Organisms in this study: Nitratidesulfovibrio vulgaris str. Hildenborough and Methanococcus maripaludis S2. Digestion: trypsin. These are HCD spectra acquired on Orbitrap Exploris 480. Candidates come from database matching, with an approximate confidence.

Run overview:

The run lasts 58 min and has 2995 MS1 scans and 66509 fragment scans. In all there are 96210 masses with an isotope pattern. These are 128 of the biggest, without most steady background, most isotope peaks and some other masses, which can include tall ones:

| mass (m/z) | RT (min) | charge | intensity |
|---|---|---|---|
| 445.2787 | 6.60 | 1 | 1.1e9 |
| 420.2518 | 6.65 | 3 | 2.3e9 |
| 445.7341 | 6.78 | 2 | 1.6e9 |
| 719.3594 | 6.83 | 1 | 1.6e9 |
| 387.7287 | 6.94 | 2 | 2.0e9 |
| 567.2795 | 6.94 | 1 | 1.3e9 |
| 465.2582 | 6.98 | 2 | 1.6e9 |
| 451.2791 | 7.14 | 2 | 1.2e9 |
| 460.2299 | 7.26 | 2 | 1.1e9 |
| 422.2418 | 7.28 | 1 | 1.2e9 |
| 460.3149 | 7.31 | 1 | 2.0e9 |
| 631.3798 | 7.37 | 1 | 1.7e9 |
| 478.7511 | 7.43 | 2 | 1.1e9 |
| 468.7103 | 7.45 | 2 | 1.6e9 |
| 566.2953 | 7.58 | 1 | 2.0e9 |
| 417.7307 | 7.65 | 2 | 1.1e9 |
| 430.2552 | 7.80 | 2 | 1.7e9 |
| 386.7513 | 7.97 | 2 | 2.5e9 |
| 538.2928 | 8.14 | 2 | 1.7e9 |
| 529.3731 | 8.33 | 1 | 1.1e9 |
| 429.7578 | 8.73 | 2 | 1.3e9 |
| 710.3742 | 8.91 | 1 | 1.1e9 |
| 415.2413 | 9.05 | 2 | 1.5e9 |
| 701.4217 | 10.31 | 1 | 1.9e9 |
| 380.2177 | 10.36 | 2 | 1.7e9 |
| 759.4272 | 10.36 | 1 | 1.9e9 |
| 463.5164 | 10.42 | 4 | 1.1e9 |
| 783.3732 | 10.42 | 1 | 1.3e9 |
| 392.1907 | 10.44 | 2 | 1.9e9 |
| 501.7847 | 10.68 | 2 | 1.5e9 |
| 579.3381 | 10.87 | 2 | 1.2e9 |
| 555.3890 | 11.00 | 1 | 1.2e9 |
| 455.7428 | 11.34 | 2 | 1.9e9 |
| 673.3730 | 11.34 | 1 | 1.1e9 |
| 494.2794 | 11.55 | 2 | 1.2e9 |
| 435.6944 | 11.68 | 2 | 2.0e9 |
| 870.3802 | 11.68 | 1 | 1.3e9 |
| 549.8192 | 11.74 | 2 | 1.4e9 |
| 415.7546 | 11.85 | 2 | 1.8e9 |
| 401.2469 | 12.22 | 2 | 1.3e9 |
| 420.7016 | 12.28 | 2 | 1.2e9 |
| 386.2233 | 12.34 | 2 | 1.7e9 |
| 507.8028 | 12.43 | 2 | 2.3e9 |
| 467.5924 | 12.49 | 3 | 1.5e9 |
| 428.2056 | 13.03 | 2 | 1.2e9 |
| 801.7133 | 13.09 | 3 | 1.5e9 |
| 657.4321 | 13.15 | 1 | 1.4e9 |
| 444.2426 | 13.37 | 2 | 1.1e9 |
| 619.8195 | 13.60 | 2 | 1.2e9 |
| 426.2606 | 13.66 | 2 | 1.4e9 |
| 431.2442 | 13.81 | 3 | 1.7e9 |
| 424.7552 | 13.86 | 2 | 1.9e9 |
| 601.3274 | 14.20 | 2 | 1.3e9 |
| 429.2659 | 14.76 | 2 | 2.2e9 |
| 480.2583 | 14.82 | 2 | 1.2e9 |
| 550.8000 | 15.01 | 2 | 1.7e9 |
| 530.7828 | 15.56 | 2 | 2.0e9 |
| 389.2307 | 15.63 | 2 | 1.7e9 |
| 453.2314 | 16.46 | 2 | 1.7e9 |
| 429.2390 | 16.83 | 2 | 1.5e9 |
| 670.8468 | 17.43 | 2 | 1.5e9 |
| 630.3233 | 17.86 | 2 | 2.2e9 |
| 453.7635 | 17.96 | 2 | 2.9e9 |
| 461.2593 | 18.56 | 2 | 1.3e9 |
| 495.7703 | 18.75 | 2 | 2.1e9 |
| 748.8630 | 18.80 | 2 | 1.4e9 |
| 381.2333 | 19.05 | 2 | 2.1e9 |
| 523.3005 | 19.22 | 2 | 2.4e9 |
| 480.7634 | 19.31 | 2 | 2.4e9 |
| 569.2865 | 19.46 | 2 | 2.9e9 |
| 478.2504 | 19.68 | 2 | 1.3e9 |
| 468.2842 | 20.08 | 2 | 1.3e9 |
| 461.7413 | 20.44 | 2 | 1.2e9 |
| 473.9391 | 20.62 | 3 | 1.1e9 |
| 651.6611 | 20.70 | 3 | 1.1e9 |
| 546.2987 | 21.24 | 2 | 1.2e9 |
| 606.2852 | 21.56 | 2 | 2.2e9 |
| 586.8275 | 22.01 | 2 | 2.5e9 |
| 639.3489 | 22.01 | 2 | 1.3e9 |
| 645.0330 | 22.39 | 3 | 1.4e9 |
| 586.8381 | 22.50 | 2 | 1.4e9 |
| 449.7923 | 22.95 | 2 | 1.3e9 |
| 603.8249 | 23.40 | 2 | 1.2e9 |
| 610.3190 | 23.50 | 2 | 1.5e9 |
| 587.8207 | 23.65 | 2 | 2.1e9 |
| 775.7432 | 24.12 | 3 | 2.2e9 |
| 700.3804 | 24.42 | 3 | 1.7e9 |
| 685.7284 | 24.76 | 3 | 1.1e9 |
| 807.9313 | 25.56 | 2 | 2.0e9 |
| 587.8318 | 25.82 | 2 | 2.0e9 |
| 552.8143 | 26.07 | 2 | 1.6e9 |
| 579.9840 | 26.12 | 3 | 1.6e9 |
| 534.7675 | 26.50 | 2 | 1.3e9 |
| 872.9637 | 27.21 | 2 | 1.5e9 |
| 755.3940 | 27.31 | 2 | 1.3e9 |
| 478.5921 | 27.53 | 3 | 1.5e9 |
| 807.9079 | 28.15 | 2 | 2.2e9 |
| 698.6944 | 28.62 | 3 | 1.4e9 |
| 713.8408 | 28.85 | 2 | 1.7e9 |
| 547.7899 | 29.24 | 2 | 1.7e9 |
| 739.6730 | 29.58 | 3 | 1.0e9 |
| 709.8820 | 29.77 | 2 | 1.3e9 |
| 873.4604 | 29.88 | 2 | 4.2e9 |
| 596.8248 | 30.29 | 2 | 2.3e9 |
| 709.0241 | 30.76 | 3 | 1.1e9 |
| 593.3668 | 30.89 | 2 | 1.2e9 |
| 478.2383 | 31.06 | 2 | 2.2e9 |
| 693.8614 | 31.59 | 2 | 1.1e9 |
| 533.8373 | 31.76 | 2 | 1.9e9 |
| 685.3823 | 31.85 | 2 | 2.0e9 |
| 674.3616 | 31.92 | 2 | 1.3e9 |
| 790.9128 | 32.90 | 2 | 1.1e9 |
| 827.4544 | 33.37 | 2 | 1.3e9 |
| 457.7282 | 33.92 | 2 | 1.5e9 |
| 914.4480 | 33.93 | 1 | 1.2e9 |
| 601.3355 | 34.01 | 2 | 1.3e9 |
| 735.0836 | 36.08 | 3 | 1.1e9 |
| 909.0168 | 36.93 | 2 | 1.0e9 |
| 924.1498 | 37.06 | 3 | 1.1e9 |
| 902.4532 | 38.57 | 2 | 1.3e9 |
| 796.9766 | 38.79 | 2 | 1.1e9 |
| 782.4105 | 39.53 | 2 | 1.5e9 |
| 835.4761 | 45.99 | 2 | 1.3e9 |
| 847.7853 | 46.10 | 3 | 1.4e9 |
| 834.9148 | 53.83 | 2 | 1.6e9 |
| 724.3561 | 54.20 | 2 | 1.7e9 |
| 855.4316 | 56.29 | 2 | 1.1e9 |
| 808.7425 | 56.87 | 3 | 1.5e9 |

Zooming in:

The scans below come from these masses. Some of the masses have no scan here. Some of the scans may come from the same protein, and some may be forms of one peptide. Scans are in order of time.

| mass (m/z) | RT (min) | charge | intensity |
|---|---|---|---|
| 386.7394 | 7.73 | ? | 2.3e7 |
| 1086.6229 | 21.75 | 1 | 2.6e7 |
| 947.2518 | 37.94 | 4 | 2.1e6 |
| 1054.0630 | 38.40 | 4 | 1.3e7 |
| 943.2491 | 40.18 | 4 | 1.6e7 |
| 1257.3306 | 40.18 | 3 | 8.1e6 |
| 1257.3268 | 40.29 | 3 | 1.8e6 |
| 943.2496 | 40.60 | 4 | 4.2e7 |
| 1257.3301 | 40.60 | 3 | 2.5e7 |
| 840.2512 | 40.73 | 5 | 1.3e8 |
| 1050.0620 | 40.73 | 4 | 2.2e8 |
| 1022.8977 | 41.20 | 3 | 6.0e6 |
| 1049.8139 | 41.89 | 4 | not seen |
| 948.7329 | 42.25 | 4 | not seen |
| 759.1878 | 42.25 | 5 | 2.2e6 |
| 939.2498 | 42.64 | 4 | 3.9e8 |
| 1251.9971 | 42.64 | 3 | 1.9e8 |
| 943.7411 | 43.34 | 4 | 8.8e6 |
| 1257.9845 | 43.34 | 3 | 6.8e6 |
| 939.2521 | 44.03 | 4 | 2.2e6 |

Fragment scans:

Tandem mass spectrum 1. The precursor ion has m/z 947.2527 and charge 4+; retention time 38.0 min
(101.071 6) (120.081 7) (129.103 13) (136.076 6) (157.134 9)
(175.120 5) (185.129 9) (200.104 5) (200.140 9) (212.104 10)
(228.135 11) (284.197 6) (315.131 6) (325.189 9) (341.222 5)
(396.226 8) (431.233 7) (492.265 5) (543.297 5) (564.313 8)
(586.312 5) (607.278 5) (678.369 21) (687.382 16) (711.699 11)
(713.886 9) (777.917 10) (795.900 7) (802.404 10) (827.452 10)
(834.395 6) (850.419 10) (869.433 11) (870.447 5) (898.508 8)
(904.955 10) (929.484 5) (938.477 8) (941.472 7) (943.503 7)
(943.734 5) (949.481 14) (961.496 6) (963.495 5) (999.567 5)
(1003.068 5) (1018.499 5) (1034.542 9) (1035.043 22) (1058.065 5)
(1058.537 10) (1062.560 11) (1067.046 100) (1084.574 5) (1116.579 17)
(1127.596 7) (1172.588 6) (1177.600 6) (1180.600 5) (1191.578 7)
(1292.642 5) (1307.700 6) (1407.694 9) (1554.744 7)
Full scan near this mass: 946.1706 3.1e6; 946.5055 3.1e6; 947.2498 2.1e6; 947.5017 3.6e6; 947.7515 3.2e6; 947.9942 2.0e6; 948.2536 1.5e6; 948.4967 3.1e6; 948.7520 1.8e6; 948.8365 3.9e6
Proposed peptide: ALVM[+15.9949]KPIETQLDAQVPNLAFAEENIAIKDDLM[+15.9949]GR (99%)
Peak annotations: y1 at 175.120 | y4 at 492.265 | y5 at 607.278 | y7 at 850.419 | y8 at 963.495 | y9 at 1034.542 | y14 2+ at 795.900 | y15 2+ at 869.433 | y16 2+ at 904.955 | y17 2+ at 961.496 | y18 2+ at 1018.499 | y19 2+ at 1067.046 | y19 3+ at 711.699 | y20 2+ at 1116.579 | y21 2+ at 1180.600 | y33 4+ at 929.484 | b2 at 185.129 | b3 at 284.197 | b4 at 431.233 | b8 at 898.508 | b9 at 999.567 | b10 at 1127.596 | b10 2+ at 564.313 | b12 2+ at 678.369 | b13 2+ at 713.886 | b14 2+ at 777.917 | b15 2+ at 827.452 | y19-CH4SO 2+ at 1035.043 | y19-NH3 2+ at 1058.537 | y20-CH4SO 2+ at 1084.574 | a2 at 157.134 | internal AQ at 200.104 | internal QV-CO at 200.140 | internal PN at 212.104 | internal QV at 228.135 | internal DAQ at 315.131 | internal QVP at 325.189 | internal AQVP at 396.226 | internal PNLAF at 543.297 | imm Q at 101.071 | imm F at 120.081

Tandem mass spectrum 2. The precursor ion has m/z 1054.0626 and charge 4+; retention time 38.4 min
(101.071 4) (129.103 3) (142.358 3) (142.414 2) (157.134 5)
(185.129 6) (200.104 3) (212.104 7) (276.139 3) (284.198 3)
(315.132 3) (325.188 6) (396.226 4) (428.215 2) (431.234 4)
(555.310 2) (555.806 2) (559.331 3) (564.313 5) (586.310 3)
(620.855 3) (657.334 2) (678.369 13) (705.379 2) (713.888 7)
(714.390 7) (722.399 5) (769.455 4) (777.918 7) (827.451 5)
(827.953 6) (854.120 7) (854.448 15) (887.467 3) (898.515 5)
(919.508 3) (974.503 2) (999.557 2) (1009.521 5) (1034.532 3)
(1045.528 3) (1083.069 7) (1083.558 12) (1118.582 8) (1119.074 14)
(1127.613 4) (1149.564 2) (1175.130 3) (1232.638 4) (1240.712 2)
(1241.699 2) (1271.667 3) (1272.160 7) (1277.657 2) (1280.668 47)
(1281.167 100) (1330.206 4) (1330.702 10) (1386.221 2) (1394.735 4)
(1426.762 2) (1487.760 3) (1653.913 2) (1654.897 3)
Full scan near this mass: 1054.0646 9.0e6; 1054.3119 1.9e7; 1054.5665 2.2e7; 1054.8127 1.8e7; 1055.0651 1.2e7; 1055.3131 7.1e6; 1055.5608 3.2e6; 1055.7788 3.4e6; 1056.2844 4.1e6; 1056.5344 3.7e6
Against scan 1, the neutral mass is about 427.24 Da heavier. Shared peaks include scan 1's b8, b9, b10, b10 2+, b12 2+, b13 2+, b14 2+ and b15 2+. Shifted by that mass, divided by the ion's charge: scan 1's y4 to 919.508 (y8 here), y5 to 1034.532 (y9 here), y7 to 1277.657 (y11 here), y14 2+ to 1009.521 (y18 2+ here), y15 2+ to 1083.069 (y19 2+ here).
Proposed peptide: ALVM[+15.9949]KPIETQLDAQVPNLAFAEENIAIKDDLMGRDSLK (99%)
Peak annotations: y8 at 919.508 | y9 at 1034.532 | y10 at 1149.564 | y11 at 1277.657 | y18 2+ at 1009.521 | y19 2+ at 1083.069 | y20 2+ at 1118.582 | y21 2+ at 1175.130 | y23 2+ at 1280.668 | y23 3+ at 854.120 | y24 2+ at 1330.206 | b2 at 185.129 | b3 at 284.198 | b4 at 431.234 | b5 at 559.331 | b8 at 898.515 | b9 at 999.557 | b10 at 1127.613 | b10 2+ at 564.313 | b11 at 1240.712 | b11 2+ at 620.855 | b12 2+ at 678.369 | b13 at 1426.762 | b13 2+ at 713.888 | b14 2+ at 777.918 | b15 at 1653.913 | b15 2+ at 827.451 | y1-H2O at 129.103 | y13-H2O 2+ at 722.399 | y23-H2O 2+ at 1271.667 | y23-NH3 2+ at 1272.160 | b10-H2O 2+ at 555.310 | b10-NH3 2+ at 555.806 | b13-NH3 2+ at 705.379 | a2 at 157.134 | internal AQ at 200.104 | internal PN at 212.104 | internal M[+15.9949]K at 276.139 | internal DAQ at 315.132 | internal QVP at 325.188 | internal AQVP at 396.226 | internal QLDA at 428.215 | imm Q at 101.071 | b13 2+ isotope at 714.390 | b15 2+ isotope at 827.953 | y23 3+ isotope at 854.448 | y20 2+ isotope at 1119.074 | y23 2+ isotope at 1281.167 | y24 2+ isotope at 1330.702

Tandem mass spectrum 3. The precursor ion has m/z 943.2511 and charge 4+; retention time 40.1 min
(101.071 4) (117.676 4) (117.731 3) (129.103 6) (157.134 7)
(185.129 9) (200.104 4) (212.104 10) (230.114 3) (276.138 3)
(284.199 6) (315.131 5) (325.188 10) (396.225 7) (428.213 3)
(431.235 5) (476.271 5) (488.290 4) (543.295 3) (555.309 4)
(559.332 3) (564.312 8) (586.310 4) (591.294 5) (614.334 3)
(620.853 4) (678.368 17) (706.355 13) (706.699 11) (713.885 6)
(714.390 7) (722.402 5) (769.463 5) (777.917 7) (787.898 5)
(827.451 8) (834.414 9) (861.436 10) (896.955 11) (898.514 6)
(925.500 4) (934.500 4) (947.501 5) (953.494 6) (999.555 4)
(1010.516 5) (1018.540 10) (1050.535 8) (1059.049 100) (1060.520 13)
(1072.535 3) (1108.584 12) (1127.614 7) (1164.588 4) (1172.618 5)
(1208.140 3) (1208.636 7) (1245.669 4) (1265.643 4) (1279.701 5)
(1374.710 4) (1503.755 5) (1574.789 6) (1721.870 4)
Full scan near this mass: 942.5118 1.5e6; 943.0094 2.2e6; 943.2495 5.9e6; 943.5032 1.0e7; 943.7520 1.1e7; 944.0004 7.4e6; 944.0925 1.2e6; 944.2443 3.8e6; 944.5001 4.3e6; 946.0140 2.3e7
Against scan 1, this peptide measures about 16.01 Da lighter. Recurring here: that scan's b8, b9, b10, b10 2+, b12 2+, b13 2+, b14 2+ and b15 2+. Moved by the same mass, divided by the ion's charge: scan 1's y7 to 834.414, y8 to 947.501, y9 to 1018.540, y14 2+ to 787.898, y15 2+ to 861.436.
Proposed peptide: ALVM[+15.9949]KPIETQLDAQVPNLAFAEENIAIKDDLMGR (99%)
Peak annotations: y4 at 476.271 | y5 at 591.294 | y7 at 834.414 | y8 at 947.501 | y9 at 1018.540 | y11 at 1245.669 | y12 at 1374.710 | y13 at 1503.755 | y14 at 1574.789 | y14 2+ at 787.898 | y15 at 1721.870 | y15 2+ at 861.436 | y16 2+ at 896.955 | y17 2+ at 953.494 | y18 2+ at 1010.516 | y19 2+ at 1059.049 | y19 3+ at 706.355 | y20 2+ at 1108.584 | y21 2+ at 1172.618 | y22 2+ at 1208.140 | y23 2+ at 1265.643 | b2 at 185.129 | b3 at 284.199 | b4 at 431.235 | b5 at 559.332 | b7 at 769.463 | b8 at 898.514 | b9 at 999.555 | b10 at 1127.614 | b10 2+ at 564.312 | b11 2+ at 620.853 | b12 2+ at 678.368 | b13 2+ at 713.885 | b14 2+ at 777.917 | b15 2+ at 827.451 | y11-H2O 2+ at 614.334 | y19-NH3 2+ at 1050.535 | b10-H2O 2+ at 555.309 | a2 at 157.134 | internal AQ at 200.104 | internal PN at 212.104 | internal TQ at 230.114 | internal M[+15.9949]K at 276.138 | internal DAQ at 315.131 | internal QVP at 325.188 | internal AQVP at 396.225 | internal QLDA at 428.213 | internal LVM[+15.9949]K at 488.290 | internal PNLAF at 543.295 | imm Q at 101.071 | b13 2+ isotope at 714.390 | y22 2+ isotope at 1208.636

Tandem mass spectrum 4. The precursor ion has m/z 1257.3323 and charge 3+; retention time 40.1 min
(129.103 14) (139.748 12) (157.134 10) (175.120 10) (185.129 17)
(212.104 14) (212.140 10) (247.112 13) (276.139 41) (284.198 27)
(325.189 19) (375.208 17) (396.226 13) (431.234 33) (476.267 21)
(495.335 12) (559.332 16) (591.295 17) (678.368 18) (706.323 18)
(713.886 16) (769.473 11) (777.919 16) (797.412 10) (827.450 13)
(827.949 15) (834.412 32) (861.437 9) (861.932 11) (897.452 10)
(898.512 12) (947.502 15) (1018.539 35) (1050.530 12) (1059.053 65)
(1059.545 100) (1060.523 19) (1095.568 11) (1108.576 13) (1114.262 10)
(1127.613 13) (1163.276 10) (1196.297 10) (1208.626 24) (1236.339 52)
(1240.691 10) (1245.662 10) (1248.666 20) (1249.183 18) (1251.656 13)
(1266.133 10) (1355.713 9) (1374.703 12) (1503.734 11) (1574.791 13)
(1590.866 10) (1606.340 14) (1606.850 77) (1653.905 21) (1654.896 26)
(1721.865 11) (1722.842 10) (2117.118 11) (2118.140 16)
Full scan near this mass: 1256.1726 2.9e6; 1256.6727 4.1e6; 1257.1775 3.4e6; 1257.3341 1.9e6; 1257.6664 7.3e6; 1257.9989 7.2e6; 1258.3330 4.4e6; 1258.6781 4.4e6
Same neutral mass as scan 3, at another charge and at about the same time. Recurring here: scan 3's y11, y12, y13, y14, y15, y15 2+, y19 2+ and y20 2+.
Proposed peptide: ALVM[+15.9949]KPIETQLDAQVPNLAFAEENIAIKDDLMGR (99%)
Peak annotations: y1 at 175.120 | y4 at 476.267 | y5 at 591.295 | y6 at 706.323 | y7 at 834.412 | y8 at 947.502 | y9 at 1018.539 | y11 at 1245.662 | y12 at 1374.703 | y13 at 1503.734 | y14 at 1574.791 | y15 at 1721.865 | y15 2+ at 861.437 | y19 2+ at 1059.053 | y20 2+ at 1108.576 | y29 2+ at 1606.340 | b2 at 185.129 | b3 at 284.198 | b4 at 431.234 | b5 at 559.332 | b7 at 769.473 | b8 at 898.512 | b10 at 1127.613 | b11 at 1240.691 | b12 at 1355.713 | b12 2+ at 678.368 | b13 2+ at 713.886 | b14 2+ at 777.919 | b15 at 1653.905 | b15 2+ at 827.450 | y19-NH3 2+ at 1050.530 | a2 at 157.134 | precursor-NH3 3+ at 1251.656 | internal PN at 212.104 | internal VM[+15.9949] at 247.112 | internal M[+15.9949]K at 276.139 | internal QVP at 325.189 | internal VM[+15.9949]K at 375.208 | internal AQVP at 396.226 | b15 2+ isotope at 827.949 | y15 2+ isotope at 861.932 | b15 isotope at 1654.896

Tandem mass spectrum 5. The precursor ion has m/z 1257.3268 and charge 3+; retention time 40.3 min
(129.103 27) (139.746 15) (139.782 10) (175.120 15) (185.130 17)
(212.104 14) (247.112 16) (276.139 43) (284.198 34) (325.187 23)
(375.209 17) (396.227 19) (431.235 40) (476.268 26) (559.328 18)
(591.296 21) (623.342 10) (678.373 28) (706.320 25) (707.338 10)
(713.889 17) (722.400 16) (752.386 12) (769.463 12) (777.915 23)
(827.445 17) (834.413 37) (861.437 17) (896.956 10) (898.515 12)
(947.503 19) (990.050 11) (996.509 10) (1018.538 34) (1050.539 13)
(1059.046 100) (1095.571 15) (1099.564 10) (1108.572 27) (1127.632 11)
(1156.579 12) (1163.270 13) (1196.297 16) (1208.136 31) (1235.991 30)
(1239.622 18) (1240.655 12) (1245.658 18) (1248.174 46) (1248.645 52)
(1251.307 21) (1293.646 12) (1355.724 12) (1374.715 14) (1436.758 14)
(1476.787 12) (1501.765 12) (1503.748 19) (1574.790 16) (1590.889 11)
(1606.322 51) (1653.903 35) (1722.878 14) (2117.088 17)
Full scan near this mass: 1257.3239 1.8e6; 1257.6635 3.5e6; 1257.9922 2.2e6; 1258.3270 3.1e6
Same precursor as scan 4 and at about the same time. Recurring here: scan 4's y11, y12, y13, y14, y15 2+, y19 2+, y20 2+ and y29 2+.
Proposed peptide: ALVM[+15.9949]KPIETQLDAQVPNLAFAEENIAIKDDLMGR (99%)
Peak annotations: y1 at 175.120 | y4 at 476.268 | y5 at 591.296 | y6 at 706.320 | y7 at 834.413 | y8 at 947.503 | y9 at 1018.538 | y11 at 1245.658 | y11 2+ at 623.342 | y12 at 1374.715 | y13 at 1503.748 | y13 2+ at 752.386 | y14 at 1574.790 | y15 2+ at 861.437 | y16 2+ at 896.956 | y19 at 2117.088 | y19 2+ at 1059.046 | y20 2+ at 1108.572 | y22 2+ at 1208.136 | y26 2+ at 1436.758 | y29 2+ at 1606.322 | b2 at 185.130 | b3 at 284.198 | b4 at 431.235 | b5 at 559.328 | b7 at 769.463 | b8 at 898.515 | b10 at 1127.632 | b12 at 1355.724 | b12 2+ at 678.373 | b13 2+ at 713.889 | b14 2+ at 777.915 | b15 at 1653.903 | b15 2+ at 827.445 | y19-NH3 2+ at 1050.539 | y20-H2O 2+ at 1099.564 | precursor-CH4SO 3+ at 1235.991 | precursor-H2O 3+ at 1251.307 | internal PN at 212.104 | internal VM[+15.9949] at 247.112 | internal M[+15.9949]K at 276.139 | internal QVP at 325.187 | internal VM[+15.9949]K at 375.209 | internal AQVP at 396.227

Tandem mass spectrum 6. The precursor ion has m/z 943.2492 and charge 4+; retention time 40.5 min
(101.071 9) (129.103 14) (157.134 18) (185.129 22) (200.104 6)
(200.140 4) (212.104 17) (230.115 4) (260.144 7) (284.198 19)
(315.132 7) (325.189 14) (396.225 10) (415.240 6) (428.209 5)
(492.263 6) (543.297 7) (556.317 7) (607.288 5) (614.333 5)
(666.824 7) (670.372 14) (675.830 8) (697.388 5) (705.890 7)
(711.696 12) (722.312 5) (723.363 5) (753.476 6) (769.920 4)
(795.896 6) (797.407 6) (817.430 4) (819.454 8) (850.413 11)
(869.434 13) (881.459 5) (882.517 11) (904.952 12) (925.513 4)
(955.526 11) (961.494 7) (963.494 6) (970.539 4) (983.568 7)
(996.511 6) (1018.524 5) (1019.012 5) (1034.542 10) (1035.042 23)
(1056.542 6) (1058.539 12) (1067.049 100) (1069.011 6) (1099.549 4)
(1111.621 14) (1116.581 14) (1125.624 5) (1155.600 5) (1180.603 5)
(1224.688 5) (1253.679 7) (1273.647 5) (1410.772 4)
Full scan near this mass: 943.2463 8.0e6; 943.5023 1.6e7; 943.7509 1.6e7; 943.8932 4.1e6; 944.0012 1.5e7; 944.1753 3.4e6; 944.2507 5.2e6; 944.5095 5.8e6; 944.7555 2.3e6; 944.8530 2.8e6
Relative to scan 1, this peptide measures about 16.01 Da lighter. Shared peaks include that scan's y14 2+, y15 2+, y16 2+, y17 2+, y19 2+, y19 3+, y20 2+ and y21 2+. Moved by the same mass, divided by the ion's charge: scan 1's b9 to 983.568, b10 2+ to 556.317, b12 2+ to 670.372, b13 2+ to 705.890, b14 2+ to 769.920.
Proposed peptide: ALVMKPIETQLDAQVPNLAFAEENIAIKDDLM[+15.9949]GR (99%)
Peak annotations: y4 at 492.263 | y5 at 607.288 | y6 at 722.312 | y7 at 850.413 | y8 at 963.494 | y9 at 1034.542 | y14 2+ at 795.896 | y15 2+ at 869.434 | y16 2+ at 904.952 | y17 2+ at 961.494 | y18 2+ at 1018.524 | y19 2+ at 1067.049 | y19 3+ at 711.696 | y20 2+ at 1116.581 | y21 2+ at 1180.603 | y23 2+ at 1273.647 | b2 at 185.129 | b3 at 284.198 | b4 at 415.240 | b7 at 753.476 | b8 at 882.517 | b9 at 983.568 | b10 at 1111.621 | b10 2+ at 556.317 | b12 2+ at 670.372 | b13 at 1410.772 | b13 2+ at 705.890 | b14 2+ at 769.920 | b15 2+ at 819.454 | y9-CH4SO at 970.539 | y19-CH4SO 2+ at 1035.042 | y19-NH3 2+ at 1058.539 | a2 at 157.134 | internal AQ at 200.104 | internal PN at 212.104 | internal TQ at 230.115 | internal MK at 260.144 | internal DAQ at 315.132 | internal QVP at 325.189 | internal AQVP at 396.225 | internal PNLAF at 543.297 | internal PNLAFA at 614.333 | imm Q at 101.071

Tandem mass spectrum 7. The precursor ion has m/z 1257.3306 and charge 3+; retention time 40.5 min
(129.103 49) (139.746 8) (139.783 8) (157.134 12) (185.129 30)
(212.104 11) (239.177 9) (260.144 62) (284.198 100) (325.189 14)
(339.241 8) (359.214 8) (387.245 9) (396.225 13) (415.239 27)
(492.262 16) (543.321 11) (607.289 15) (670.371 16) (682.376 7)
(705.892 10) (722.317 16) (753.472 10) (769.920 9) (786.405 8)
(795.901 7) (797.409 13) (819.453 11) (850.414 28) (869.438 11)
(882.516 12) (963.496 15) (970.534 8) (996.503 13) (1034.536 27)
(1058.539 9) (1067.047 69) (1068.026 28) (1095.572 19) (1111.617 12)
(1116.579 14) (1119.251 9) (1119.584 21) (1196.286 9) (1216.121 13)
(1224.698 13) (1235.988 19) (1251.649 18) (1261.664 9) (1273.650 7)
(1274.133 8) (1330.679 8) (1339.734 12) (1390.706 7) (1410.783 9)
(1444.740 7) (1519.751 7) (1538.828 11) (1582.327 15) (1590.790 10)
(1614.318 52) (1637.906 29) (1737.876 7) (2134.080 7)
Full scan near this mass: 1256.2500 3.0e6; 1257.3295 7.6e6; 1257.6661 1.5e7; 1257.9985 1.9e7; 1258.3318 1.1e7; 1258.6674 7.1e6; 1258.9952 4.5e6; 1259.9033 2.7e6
Same neutral mass as scan 6, at another charge and at about the same time. Recurring here: that scan's y7, y8, y9, y14 2+, y15 2+, y19 2+, y20 2+ and y23 2+.
Proposed peptide: ALVMKPIETQLDAQVPNLAFAEENIAIKDDLM[+15.9949]GR (99%)
Peak annotations: y4 at 492.262 | y5 at 607.289 | y6 at 722.317 | y7 at 850.414 | y8 at 963.496 | y9 at 1034.536 | y11 at 1261.664 | y12 at 1390.706 | y13 at 1519.751 | y14 at 1590.790 | y14 2+ at 795.901 | y15 2+ at 869.438 | y19 2+ at 1067.047 | y20 2+ at 1116.579 | y22 2+ at 1216.121 | y23 2+ at 1273.650 | y26 2+ at 1444.740 | y29 2+ at 1614.318 | b2 at 185.129 | b3 at 284.198 | b4 at 415.239 | b7 at 753.472 | b8 at 882.516 | b10 at 1111.617 | b11 at 1224.698 | b12 at 1339.734 | b12 2+ at 670.371 | b13 at 1410.783 | b13 2+ at 705.892 | b14 at 1538.828 | b14 2+ at 769.920 | b15 at 1637.906 | b15 2+ at 819.453 | y9-CH4SO at 970.534 | y19-NH3 2+ at 1058.539 | y29-CH4SO 2+ at 1582.327 | a2 at 157.134 | a4 at 387.245 | precursor-CH4SO 3+ at 1235.988 | precursor-NH3 3+ at 1251.649 | internal PN at 212.104 | internal MK at 260.144 | internal QVP at 325.189 | internal KPI at 339.241 | internal VMK at 359.214 | internal AQVP at 396.225 | internal PIETQL at 682.376

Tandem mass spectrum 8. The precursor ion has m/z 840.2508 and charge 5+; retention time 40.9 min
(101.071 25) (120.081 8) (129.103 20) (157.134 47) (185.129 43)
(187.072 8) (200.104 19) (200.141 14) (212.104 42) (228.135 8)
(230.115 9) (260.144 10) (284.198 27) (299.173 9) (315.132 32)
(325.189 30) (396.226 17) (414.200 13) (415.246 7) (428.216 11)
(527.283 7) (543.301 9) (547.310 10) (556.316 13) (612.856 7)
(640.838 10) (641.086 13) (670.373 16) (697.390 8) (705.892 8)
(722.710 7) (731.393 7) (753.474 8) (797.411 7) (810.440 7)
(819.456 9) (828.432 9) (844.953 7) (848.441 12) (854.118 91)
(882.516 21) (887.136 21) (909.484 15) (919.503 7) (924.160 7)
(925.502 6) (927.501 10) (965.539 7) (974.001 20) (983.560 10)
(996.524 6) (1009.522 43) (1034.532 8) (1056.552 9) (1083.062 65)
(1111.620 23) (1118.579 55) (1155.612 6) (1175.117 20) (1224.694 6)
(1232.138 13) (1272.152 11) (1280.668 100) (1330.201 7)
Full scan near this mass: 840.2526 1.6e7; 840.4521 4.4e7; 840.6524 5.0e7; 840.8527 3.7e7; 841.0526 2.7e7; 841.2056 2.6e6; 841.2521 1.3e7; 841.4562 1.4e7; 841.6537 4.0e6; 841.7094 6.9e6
Relative to scan 2, the neutral mass is about 16.00 Da lighter. Recurring here: that scan's y9, y18 2+, y19 2+, y20 2+, y21 2+, y23 2+, y23 3+ and y24 2+. Moved by the same mass, divided by the ion's charge: scan 2's b8 to 882.516, b9 to 983.560, b10 to 1111.620, b10 2+ to 556.316, b11 2+ to 612.856.
Proposed peptide: ALVMKPIETQLDAQVPNLAFAEENIAIKDDLMGRDSLK (99%)
Peak annotations: y8 at 919.503 | y9 at 1034.532 | y13 2+ at 731.393 | y15 2+ at 844.953 | y16 2+ at 909.484 | y17 2+ at 974.001 | y18 2+ at 1009.522 | y19 2+ at 1083.062 | y20 2+ at 1118.579 | y21 2+ at 1175.117 | y22 2+ at 1232.138 | y23 2+ at 1280.668 | y23 3+ at 854.118 | y24 2+ at 1330.201 | y24 3+ at 887.136 | b2 at 185.129 | b3 at 284.198 | b7 at 753.474 | b8 at 882.516 | b9 at 983.560 | b10 at 1111.620 | b10 2+ at 556.316 | b11 2+ at 612.856 | b12 2+ at 670.373 | b13 2+ at 705.892 | b15 2+ at 819.456 | y1-H2O at 129.103 | y23-NH3 2+ at 1272.152 | b10-H2O 2+ at 547.310 | a2 at 157.134 | internal DA at 187.072 | internal AQ at 200.104 | internal QV-CO at 200.141 | internal PN at 212.104 | internal QV at 228.135 | internal TQ at 230.115 | internal MK at 260.144 | internal AQV at 299.173 | internal DAQ at 315.132 | internal QVP at 325.189 | internal AQVP at 396.226 | internal DAQV at 414.200 | internal QLDA at 428.216 | imm Q at 101.071 | imm F at 120.081

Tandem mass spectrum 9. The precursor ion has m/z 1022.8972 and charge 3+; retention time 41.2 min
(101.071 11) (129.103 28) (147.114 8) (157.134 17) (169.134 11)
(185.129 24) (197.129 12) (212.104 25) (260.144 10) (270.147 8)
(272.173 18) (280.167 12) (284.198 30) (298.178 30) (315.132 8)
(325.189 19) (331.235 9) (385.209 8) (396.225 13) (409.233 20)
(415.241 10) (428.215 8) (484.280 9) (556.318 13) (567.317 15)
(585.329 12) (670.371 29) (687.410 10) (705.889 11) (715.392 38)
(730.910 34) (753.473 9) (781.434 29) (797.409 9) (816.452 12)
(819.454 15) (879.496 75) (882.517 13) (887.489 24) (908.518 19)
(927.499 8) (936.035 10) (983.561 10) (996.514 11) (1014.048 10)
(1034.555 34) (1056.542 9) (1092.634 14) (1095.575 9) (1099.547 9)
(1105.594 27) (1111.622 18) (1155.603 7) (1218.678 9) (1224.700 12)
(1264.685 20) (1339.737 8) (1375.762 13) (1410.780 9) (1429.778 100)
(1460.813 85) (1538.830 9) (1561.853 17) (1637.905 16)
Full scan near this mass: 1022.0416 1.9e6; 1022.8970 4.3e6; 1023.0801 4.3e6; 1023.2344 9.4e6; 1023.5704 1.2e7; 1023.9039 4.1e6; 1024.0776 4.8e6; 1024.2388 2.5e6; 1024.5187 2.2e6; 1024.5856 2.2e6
Compared with scan 8, this peptide measures about 1130.55 Da lighter. The peaks in common include that scan's b7, b8, b9, b10, b10 2+, b12 2+, b13 2+ and b15 2+. Moved by the same mass, divided by the ion's charge: that scan's y23 2+ to 715.392 (y13 2+ here).
Proposed peptide: ALVMKPIETQLDAQVPNLAFAEENIAIK (99%)
Peak annotations: y1 at 147.114 | y3 at 331.235 | y6 at 687.410 | y7 at 816.452 | y8 at 887.489 | y9 at 1034.555 | y10 at 1105.594 | y11 at 1218.678 | y13 at 1429.778 | y13 2+ at 715.392 | b2 at 185.129 | b3 at 284.198 | b4 at 415.241 | b5 2+ at 272.173 | b7 at 753.473 | b8 at 882.517 | b9 at 983.561 | b10 at 1111.622 | b10 2+ at 556.318 | b11 at 1224.700 | b12 at 1339.737 | b12 2+ at 670.371 | b13 at 1410.780 | b13 2+ at 705.889 | b14 at 1538.830 | b15 at 1637.905 | b15 2+ at 819.454 | y1-H2O at 129.103 | a2 at 157.134 | internal VP-CO at 169.134 | internal VP at 197.129 | internal PN at 212.104 | internal MK at 260.144 | internal DAQ at 315.132 | internal QVP at 325.189 | internal AQVP at 396.225 | internal QLDA at 428.215 | imm Q at 101.071
Looks chimeric with: SSLPVTPVGDALGMLVVHPR, charge 2, m/z 1023.07; its peaks: b4 at 385.209 | y3 at 409.233 | b5 at 484.280 | b6 at 585.329 | y8 at 908.518 | y10 at 1092.634 | y12 at 1264.685 | y14 at 1460.813 | y15 at 1561.853

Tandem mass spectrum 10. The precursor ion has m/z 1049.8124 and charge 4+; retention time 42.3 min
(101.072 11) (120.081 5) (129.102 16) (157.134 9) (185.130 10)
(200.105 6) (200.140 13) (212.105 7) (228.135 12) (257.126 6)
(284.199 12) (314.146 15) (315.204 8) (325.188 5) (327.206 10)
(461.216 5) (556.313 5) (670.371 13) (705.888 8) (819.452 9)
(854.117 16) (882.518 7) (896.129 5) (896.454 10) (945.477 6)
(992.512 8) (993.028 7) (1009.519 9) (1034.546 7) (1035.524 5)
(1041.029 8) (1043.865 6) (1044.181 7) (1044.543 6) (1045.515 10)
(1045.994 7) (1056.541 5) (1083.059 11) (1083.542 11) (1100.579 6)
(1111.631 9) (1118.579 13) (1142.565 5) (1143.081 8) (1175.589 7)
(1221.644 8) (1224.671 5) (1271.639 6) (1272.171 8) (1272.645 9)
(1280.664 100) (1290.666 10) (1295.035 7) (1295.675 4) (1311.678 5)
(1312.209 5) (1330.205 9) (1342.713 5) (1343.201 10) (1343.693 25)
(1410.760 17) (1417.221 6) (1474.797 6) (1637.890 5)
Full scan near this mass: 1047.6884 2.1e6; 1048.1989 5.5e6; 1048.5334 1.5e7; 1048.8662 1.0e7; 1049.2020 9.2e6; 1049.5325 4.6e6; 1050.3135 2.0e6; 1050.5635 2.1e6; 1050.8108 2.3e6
Proposed peptide: ALVMKPIETQLDAQVPNLAFAEEN[-17.0265]IAIKDDLM[+15.9949]GRDSLK (15%) / ALVMKPIETQLDAQVPN[-17.0265]LAFAEENIAIKDDLM[+15.9949]GRDSLK (15%) / ALVMKPIETQLDAQVP[+15.9949]NLAFAEEN[-17.0265]IAIKDDLMGRDSLK (5%)
Positional isomers that this scan does not fully resolve.
Peak annotations (best match): b2 at 185.130 | b3 at 284.199 | b8 at 882.518 | b10 at 1111.631 | b10 2+ at 556.313 | b12 2+ at 670.371 | b13 at 1410.760 | b13 2+ at 705.888 | b15 at 1637.890 | b15 2+ at 819.452 | y1-H2O at 129.102 | y23-NH3 2+ at 1271.639 | a2 at 157.134 | imm Q at 101.072 | imm F at 120.081

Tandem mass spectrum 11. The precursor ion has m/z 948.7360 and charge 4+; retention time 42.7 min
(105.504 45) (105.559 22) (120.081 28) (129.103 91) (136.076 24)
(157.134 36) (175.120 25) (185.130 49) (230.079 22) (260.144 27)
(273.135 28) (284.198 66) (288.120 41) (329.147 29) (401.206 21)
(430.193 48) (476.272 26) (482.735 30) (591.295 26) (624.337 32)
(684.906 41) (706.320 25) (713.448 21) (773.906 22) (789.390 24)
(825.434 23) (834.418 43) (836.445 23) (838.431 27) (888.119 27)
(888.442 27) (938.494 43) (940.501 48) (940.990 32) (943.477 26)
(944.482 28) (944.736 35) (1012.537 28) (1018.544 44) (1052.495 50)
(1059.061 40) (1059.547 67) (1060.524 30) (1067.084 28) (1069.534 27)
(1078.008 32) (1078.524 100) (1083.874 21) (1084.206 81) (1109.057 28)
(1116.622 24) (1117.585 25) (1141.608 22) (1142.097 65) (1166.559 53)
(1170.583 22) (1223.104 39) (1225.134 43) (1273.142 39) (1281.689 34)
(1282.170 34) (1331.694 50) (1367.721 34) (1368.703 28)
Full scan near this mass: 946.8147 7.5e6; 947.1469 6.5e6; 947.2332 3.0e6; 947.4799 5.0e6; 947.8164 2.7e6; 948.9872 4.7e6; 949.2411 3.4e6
Proposed peptide: ALVMKPIETQLDAQVPNLAFAEENIAIKDDLMGR plus a calcium ion in place of two protons (+37.947 Da), site not determined (40%)
Peak annotations: y1 at 175.120 | y4 at 476.272 | y5 at 591.295 | y6 at 706.320 | y7 at 834.418 | y9 at 1018.544 | y29 3+ at 1083.874 | b2 at 185.130 | b3 at 284.198 | b15 2+ at 838.431 | y16-NH3 2+ at 888.442 | a2 at 157.134 | precursor-NH3 4+ at 944.482 | imm F at 120.081 | precursor-NH3 4+ isotope at 944.736

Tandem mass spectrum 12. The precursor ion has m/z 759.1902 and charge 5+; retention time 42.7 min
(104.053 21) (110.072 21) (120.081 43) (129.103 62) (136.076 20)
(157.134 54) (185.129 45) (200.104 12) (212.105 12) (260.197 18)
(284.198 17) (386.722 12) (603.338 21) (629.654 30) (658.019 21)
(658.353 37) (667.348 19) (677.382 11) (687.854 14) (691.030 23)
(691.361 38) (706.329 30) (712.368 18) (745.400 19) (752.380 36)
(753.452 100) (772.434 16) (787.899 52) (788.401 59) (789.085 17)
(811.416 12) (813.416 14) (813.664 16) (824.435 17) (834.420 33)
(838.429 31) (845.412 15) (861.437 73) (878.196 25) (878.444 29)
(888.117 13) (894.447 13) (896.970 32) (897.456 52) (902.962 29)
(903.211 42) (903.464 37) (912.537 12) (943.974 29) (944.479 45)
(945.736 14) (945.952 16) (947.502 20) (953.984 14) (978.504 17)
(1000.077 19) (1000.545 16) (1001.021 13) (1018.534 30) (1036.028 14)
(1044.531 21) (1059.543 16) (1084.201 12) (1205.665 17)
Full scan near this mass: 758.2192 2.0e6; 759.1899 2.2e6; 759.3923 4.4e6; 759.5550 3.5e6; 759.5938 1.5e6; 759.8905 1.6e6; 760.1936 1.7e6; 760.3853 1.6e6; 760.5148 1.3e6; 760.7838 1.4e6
Proposed peptide: ALVMKPIETQLDAQVPNLAFAEENIAIKDDLMGR with a calcium ion in place of two protons (+37.947 Da) (unlocalised) (40%)
Peak annotations: y6 at 706.329 | y7 at 834.420 | y8 at 947.502 | y9 at 1018.534 | y12 2+ at 687.854 | y13 2+ at 752.380 | y14 2+ at 787.899 | y15 2+ at 861.437 | b2 at 185.129 | b3 at 284.198 | b15 2+ at 838.429 | b17 2+ at 943.974 | b19 2+ at 1036.028 | y17-H2O 2+ at 944.479 | b16-NH3 2+ at 878.444 | a2 at 157.134 | imm M at 104.053 | imm F at 120.081 | y14 2+ isotope at 788.401

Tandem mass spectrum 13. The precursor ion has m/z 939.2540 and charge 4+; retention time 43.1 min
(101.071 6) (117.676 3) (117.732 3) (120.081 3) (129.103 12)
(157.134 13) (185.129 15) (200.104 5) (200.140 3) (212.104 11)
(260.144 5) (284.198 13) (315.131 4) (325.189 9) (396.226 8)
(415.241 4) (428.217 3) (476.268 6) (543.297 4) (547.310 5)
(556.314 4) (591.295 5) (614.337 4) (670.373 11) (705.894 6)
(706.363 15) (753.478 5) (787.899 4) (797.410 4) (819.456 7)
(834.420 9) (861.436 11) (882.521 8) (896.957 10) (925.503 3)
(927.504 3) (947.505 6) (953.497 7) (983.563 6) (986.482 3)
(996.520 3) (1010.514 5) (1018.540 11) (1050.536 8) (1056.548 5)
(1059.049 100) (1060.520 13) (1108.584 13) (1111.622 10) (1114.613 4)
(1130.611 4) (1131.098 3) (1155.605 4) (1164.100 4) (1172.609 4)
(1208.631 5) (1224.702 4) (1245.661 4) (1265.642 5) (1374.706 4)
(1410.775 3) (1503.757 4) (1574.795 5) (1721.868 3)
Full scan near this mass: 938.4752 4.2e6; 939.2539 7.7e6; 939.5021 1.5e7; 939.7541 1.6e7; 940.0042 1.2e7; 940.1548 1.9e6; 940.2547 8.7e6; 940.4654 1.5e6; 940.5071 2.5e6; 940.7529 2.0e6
Compared with scan 5, the neutral mass is about 15.97 Da lighter. The peaks in common include that scan's y11, y12, y13, y14, y15 2+, y16 2+, y19 2+ and y20 2+. Moved by the same mass, divided by the ion's charge: scan 5's b7 to 753.478, b12 2+ to 670.373, b13 2+ to 705.894, b15 2+ to 819.456.
Proposed peptide: ALVMKPIETQLDAQVPNLAFAEENIAIKDDLMGR (99%)
Peak annotations: y4 at 476.268 | y5 at 591.295 | y7 at 834.420 | y8 at 947.505 | y9 at 1018.540 | y11 at 1245.661 | y12 at 1374.706 | y13 at 1503.757 | y14 at 1574.795 | y14 2+ at 787.899 | y15 at 1721.868 | y15 2+ at 861.436 | y16 2+ at 896.957 | y17 2+ at 953.497 | y18 2+ at 1010.514 | y19 2+ at 1059.049 | y19 3+ at 706.363 | y20 2+ at 1108.584 | y21 2+ at 1172.609 | y23 2+ at 1265.642 | b2 at 185.129 | b3 at 284.198 | b4 at 415.241 | b7 at 753.478 | b8 at 882.521 | b9 at 983.563 | b10 at 1111.622 | b10 2+ at 556.314 | b11 at 1224.702 | b12 2+ at 670.373 | b13 at 1410.775 | b13 2+ at 705.894 | b15 2+ at 819.456 | y10-NH3 at 1114.613 | y11-H2O 2+ at 614.337 | y19-NH3 2+ at 1050.536 | y21-NH3 2+ at 1164.100 | b10-H2O 2+ at 547.310 | a2 at 157.134 | internal AQ at 200.104 | internal PN at 212.104 | internal MK at 260.144 | internal DAQ at 315.131 | internal QVP at 325.189 | internal AQVP at 396.226 | internal QLDA at 428.217 | internal PNLAF at 543.297 | imm Q at 101.071 | imm F at 120.081

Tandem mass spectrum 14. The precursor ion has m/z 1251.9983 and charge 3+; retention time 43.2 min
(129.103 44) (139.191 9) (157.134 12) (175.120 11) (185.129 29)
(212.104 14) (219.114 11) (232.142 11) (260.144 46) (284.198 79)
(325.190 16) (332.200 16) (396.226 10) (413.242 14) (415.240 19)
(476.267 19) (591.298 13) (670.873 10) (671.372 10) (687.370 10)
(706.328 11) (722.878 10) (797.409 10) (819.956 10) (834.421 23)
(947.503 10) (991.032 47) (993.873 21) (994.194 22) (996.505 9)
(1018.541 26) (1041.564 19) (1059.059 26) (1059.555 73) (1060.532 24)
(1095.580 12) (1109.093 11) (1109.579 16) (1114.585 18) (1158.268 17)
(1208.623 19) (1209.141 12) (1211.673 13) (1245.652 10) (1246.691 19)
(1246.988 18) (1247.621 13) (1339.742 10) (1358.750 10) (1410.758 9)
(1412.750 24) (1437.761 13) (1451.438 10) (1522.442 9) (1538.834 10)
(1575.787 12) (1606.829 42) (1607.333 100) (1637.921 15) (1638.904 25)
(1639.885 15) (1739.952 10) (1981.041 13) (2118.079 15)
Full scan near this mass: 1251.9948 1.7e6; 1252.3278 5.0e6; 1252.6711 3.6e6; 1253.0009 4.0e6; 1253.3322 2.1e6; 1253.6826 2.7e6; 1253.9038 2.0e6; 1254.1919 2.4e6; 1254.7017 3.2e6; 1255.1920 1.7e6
Same neutral mass as scan 13, in a different charge state and at about the same time. The peaks in common include scan 13's b13, y4, y5, y7, y8, y9, y11 and y19 2+.
Proposed peptide: ALVMKPIETQLDAQVPNLAFAEENIAIKDDLMGR (90%)
Peak annotations: y1 at 175.120 | y2 at 232.142 | y4 at 476.267 | y5 at 591.298 | y6 at 706.328 | y7 at 834.421 | y8 at 947.503 | y9 at 1018.541 | y11 at 1245.652 | y19 2+ at 1059.059 | b2 at 185.129 | b3 at 284.198 | b4 at 415.240 | b12 at 1339.742 | b13 at 1410.758 | b14 at 1538.834 | b15 at 1637.921 | b30 2+ at 1639.885 | y10-NH3 at 1114.585 | a2 at 157.134 | internal QVP at 325.190 | internal LAF at 332.200 | internal AQVP at 396.226

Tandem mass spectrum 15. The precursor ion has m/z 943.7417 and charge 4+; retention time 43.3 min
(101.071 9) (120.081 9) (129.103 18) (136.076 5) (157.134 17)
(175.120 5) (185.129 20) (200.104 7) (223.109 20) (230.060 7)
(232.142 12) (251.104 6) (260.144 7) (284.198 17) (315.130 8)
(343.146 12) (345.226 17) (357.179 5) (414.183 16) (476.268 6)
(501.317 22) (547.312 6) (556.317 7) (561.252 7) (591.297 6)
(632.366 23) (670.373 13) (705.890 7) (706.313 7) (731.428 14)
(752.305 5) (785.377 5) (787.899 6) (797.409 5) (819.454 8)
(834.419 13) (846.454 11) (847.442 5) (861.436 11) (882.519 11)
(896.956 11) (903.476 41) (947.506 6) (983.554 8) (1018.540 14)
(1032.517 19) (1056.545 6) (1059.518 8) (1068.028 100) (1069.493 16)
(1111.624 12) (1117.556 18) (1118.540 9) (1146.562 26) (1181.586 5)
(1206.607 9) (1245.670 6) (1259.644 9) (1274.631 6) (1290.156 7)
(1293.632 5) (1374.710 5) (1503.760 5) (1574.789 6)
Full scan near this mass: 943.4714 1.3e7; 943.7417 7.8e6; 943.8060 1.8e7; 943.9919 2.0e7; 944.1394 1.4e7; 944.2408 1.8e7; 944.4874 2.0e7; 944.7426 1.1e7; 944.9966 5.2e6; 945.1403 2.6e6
Proposed peptide: ALVMKPIETQLDAQVP[+15.9949]NLAFAEENIAIKDDLMGR at M+2 (90%)
Peak annotations: y1 at 175.120 | y2 at 232.142 | y4 at 476.268 | y5 at 591.297 | y7 at 834.419 | y8 at 947.506 | y9 at 1018.540 | y11 at 1245.670 | y12 at 1374.710 | y13 at 1503.760 | y14 at 1574.789 | y14 2+ at 787.899 | y15 2+ at 861.436 | y16 2+ at 896.956 | b2 at 185.129 | b3 at 284.198 | b8 at 882.519 | b10 at 1111.624 | b10 2+ at 556.317 | b12 2+ at 670.373 | b13 2+ at 705.890 | b15 2+ at 819.454 | b10-H2O 2+ at 547.312 | a2 at 157.134 | internal DAQ at 315.130 | internal QLD at 357.179 | imm Q at 101.071 | imm F at 120.081

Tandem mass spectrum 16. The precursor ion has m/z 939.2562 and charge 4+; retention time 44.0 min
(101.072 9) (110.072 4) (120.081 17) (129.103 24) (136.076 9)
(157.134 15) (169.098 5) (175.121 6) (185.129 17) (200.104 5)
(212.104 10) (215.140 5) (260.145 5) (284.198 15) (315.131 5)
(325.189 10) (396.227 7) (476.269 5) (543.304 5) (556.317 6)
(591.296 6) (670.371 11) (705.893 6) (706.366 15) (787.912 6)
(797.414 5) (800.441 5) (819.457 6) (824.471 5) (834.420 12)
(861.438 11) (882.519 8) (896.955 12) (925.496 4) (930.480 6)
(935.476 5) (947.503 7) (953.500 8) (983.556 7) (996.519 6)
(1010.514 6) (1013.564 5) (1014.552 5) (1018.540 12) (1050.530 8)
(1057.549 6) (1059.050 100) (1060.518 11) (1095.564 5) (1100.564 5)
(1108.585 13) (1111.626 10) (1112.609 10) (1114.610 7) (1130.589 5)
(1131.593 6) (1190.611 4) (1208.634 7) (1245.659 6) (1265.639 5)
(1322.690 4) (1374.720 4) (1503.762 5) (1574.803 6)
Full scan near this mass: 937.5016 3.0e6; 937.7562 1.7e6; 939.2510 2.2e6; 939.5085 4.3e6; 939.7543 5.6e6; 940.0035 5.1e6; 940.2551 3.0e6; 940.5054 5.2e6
Same precursor as scan 13. Recurring here: that scan's y15 2+, y16 2+, y17 2+, y18 2+, y19 2+, y19 3+, y20 2+ and y23 2+.
Proposed peptide: ALVMKPIETQLDAQVPNLAFAEENIAIKDDLMGR (90%)
Peak annotations: y1 at 175.121 | y4 at 476.269 | y5 at 591.296 | y7 at 834.420 | y8 at 947.503 | y9 at 1018.540 | y11 at 1245.659 | y12 at 1374.720 | y13 at 1503.762 | y14 at 1574.803 | y14 2+ at 787.912 | y15 2+ at 861.438 | y16 2+ at 896.955 | y17 2+ at 953.500 | y18 2+ at 1010.514 | y19 2+ at 1059.050 | y19 3+ at 706.366 | y20 2+ at 1108.585 | y23 2+ at 1265.639 | y32 3+ at 1190.611 | b2 at 185.129 | b3 at 284.198 | b8 at 882.519 | b9 at 983.556 | b10 at 1111.626 | b10 2+ at 556.317 | b12 2+ at 670.371 | b13 2+ at 705.893 | b15 2+ at 819.457 | y8-NH3 at 930.480 | y10-NH3 at 1114.610 | y19-NH3 2+ at 1050.530 | a2 at 157.134 | internal AQ at 200.104 | internal PN at 212.104 | internal MK at 260.145 | internal DAQ at 315.131 | internal QVP at 325.189 | internal AQVP at 396.227 | imm Q at 101.072 | imm F at 120.081

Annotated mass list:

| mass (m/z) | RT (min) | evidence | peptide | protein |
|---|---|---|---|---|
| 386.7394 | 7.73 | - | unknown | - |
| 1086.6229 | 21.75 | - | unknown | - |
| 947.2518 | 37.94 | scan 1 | ALVM[+15.9949]KPIETQLDAQVPNLAFAEENIAIKDDLM[+15.9949]GR | poR |
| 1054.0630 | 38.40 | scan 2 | ALVM[+15.9949]KPIETQLDAQVPNLAFAEENIAIKDDLMGRDSLK | poR |
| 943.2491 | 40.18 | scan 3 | ALVM[+15.9949]KPIETQLDAQVPNLAFAEENIAIKDDLMGR | poR |
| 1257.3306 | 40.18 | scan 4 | ALVM[+15.9949]KPIETQLDAQVPNLAFAEENIAIKDDLMGR | poR |
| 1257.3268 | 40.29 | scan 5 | ALVM[+15.9949]KPIETQLDAQVPNLAFAEENIAIKDDLMGR | poR |
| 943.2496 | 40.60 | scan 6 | ALVMKPIETQLDAQVPNLAFAEENIAIKDDLM[+15.9949]GR | poR |
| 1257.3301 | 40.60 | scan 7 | ALVMKPIETQLDAQVPNLAFAEENIAIKDDLM[+15.9949]GR | poR |
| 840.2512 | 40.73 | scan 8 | ALVMKPIETQLDAQVPNLAFAEENIAIKDDLMGRDSLK | poR |
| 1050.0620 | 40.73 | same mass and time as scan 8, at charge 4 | ALVMKPIETQLDAQVPNLAFAEENIAIKDDLMGRDSLK | poR |
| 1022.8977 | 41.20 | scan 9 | ALVMKPIETQLDAQVPNLAFAEENIAIK | poR |
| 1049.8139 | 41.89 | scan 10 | ALVMKPIETQLDAQVPNLAFAEEN[-17.0265]IAIKDDLM[+15.9949]GRDSLK (only a guess) | poR, if the peptide is right |
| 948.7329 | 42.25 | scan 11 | ALVMKPIETQLDAQVPNLAFAEENIAIKDDLMGR and a calcium ion in place of two protons (+37.947 Da), position not fixed by the fragments (only a guess) | poR, if the peptide is right |
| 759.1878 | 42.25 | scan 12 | ALVMKPIETQLDAQVPNLAFAEENIAIKDDLMGR plus a calcium ion in place of two protons (+37.947 Da), site not determined (only a guess) | poR, if the peptide is right |
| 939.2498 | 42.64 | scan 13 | ALVMKPIETQLDAQVPNLAFAEENIAIKDDLMGR | poR |
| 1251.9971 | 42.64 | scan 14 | ALVMKPIETQLDAQVPNLAFAEENIAIKDDLMGR | poR |
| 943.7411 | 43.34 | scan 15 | ALVMKPIETQLDAQVP[+15.9949]NLAFAEENIAIKDDLMGR at M+2 | poR |
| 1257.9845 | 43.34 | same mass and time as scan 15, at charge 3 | ALVMKPIETQLDAQVP[+15.9949]NLAFAEENIAIKDDLMGR at M+2 | poR |
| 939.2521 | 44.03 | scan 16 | ALVMKPIETQLDAQVPNLAFAEENIAIKDDLMGR | poR |

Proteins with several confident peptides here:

- Scans 1, 2, 3, 4, 5, 6, 7, 8, 9, 13, 14, 15 and 16: 3 peptides of Pyruvate:ferredoxin oxidoreductase (poR, Q726T1, Nitratidesulfovibrio vulgaris). These scans cover residues 760-797 of its 1215 residues. Scans 10, 11 and 12 may belong here too.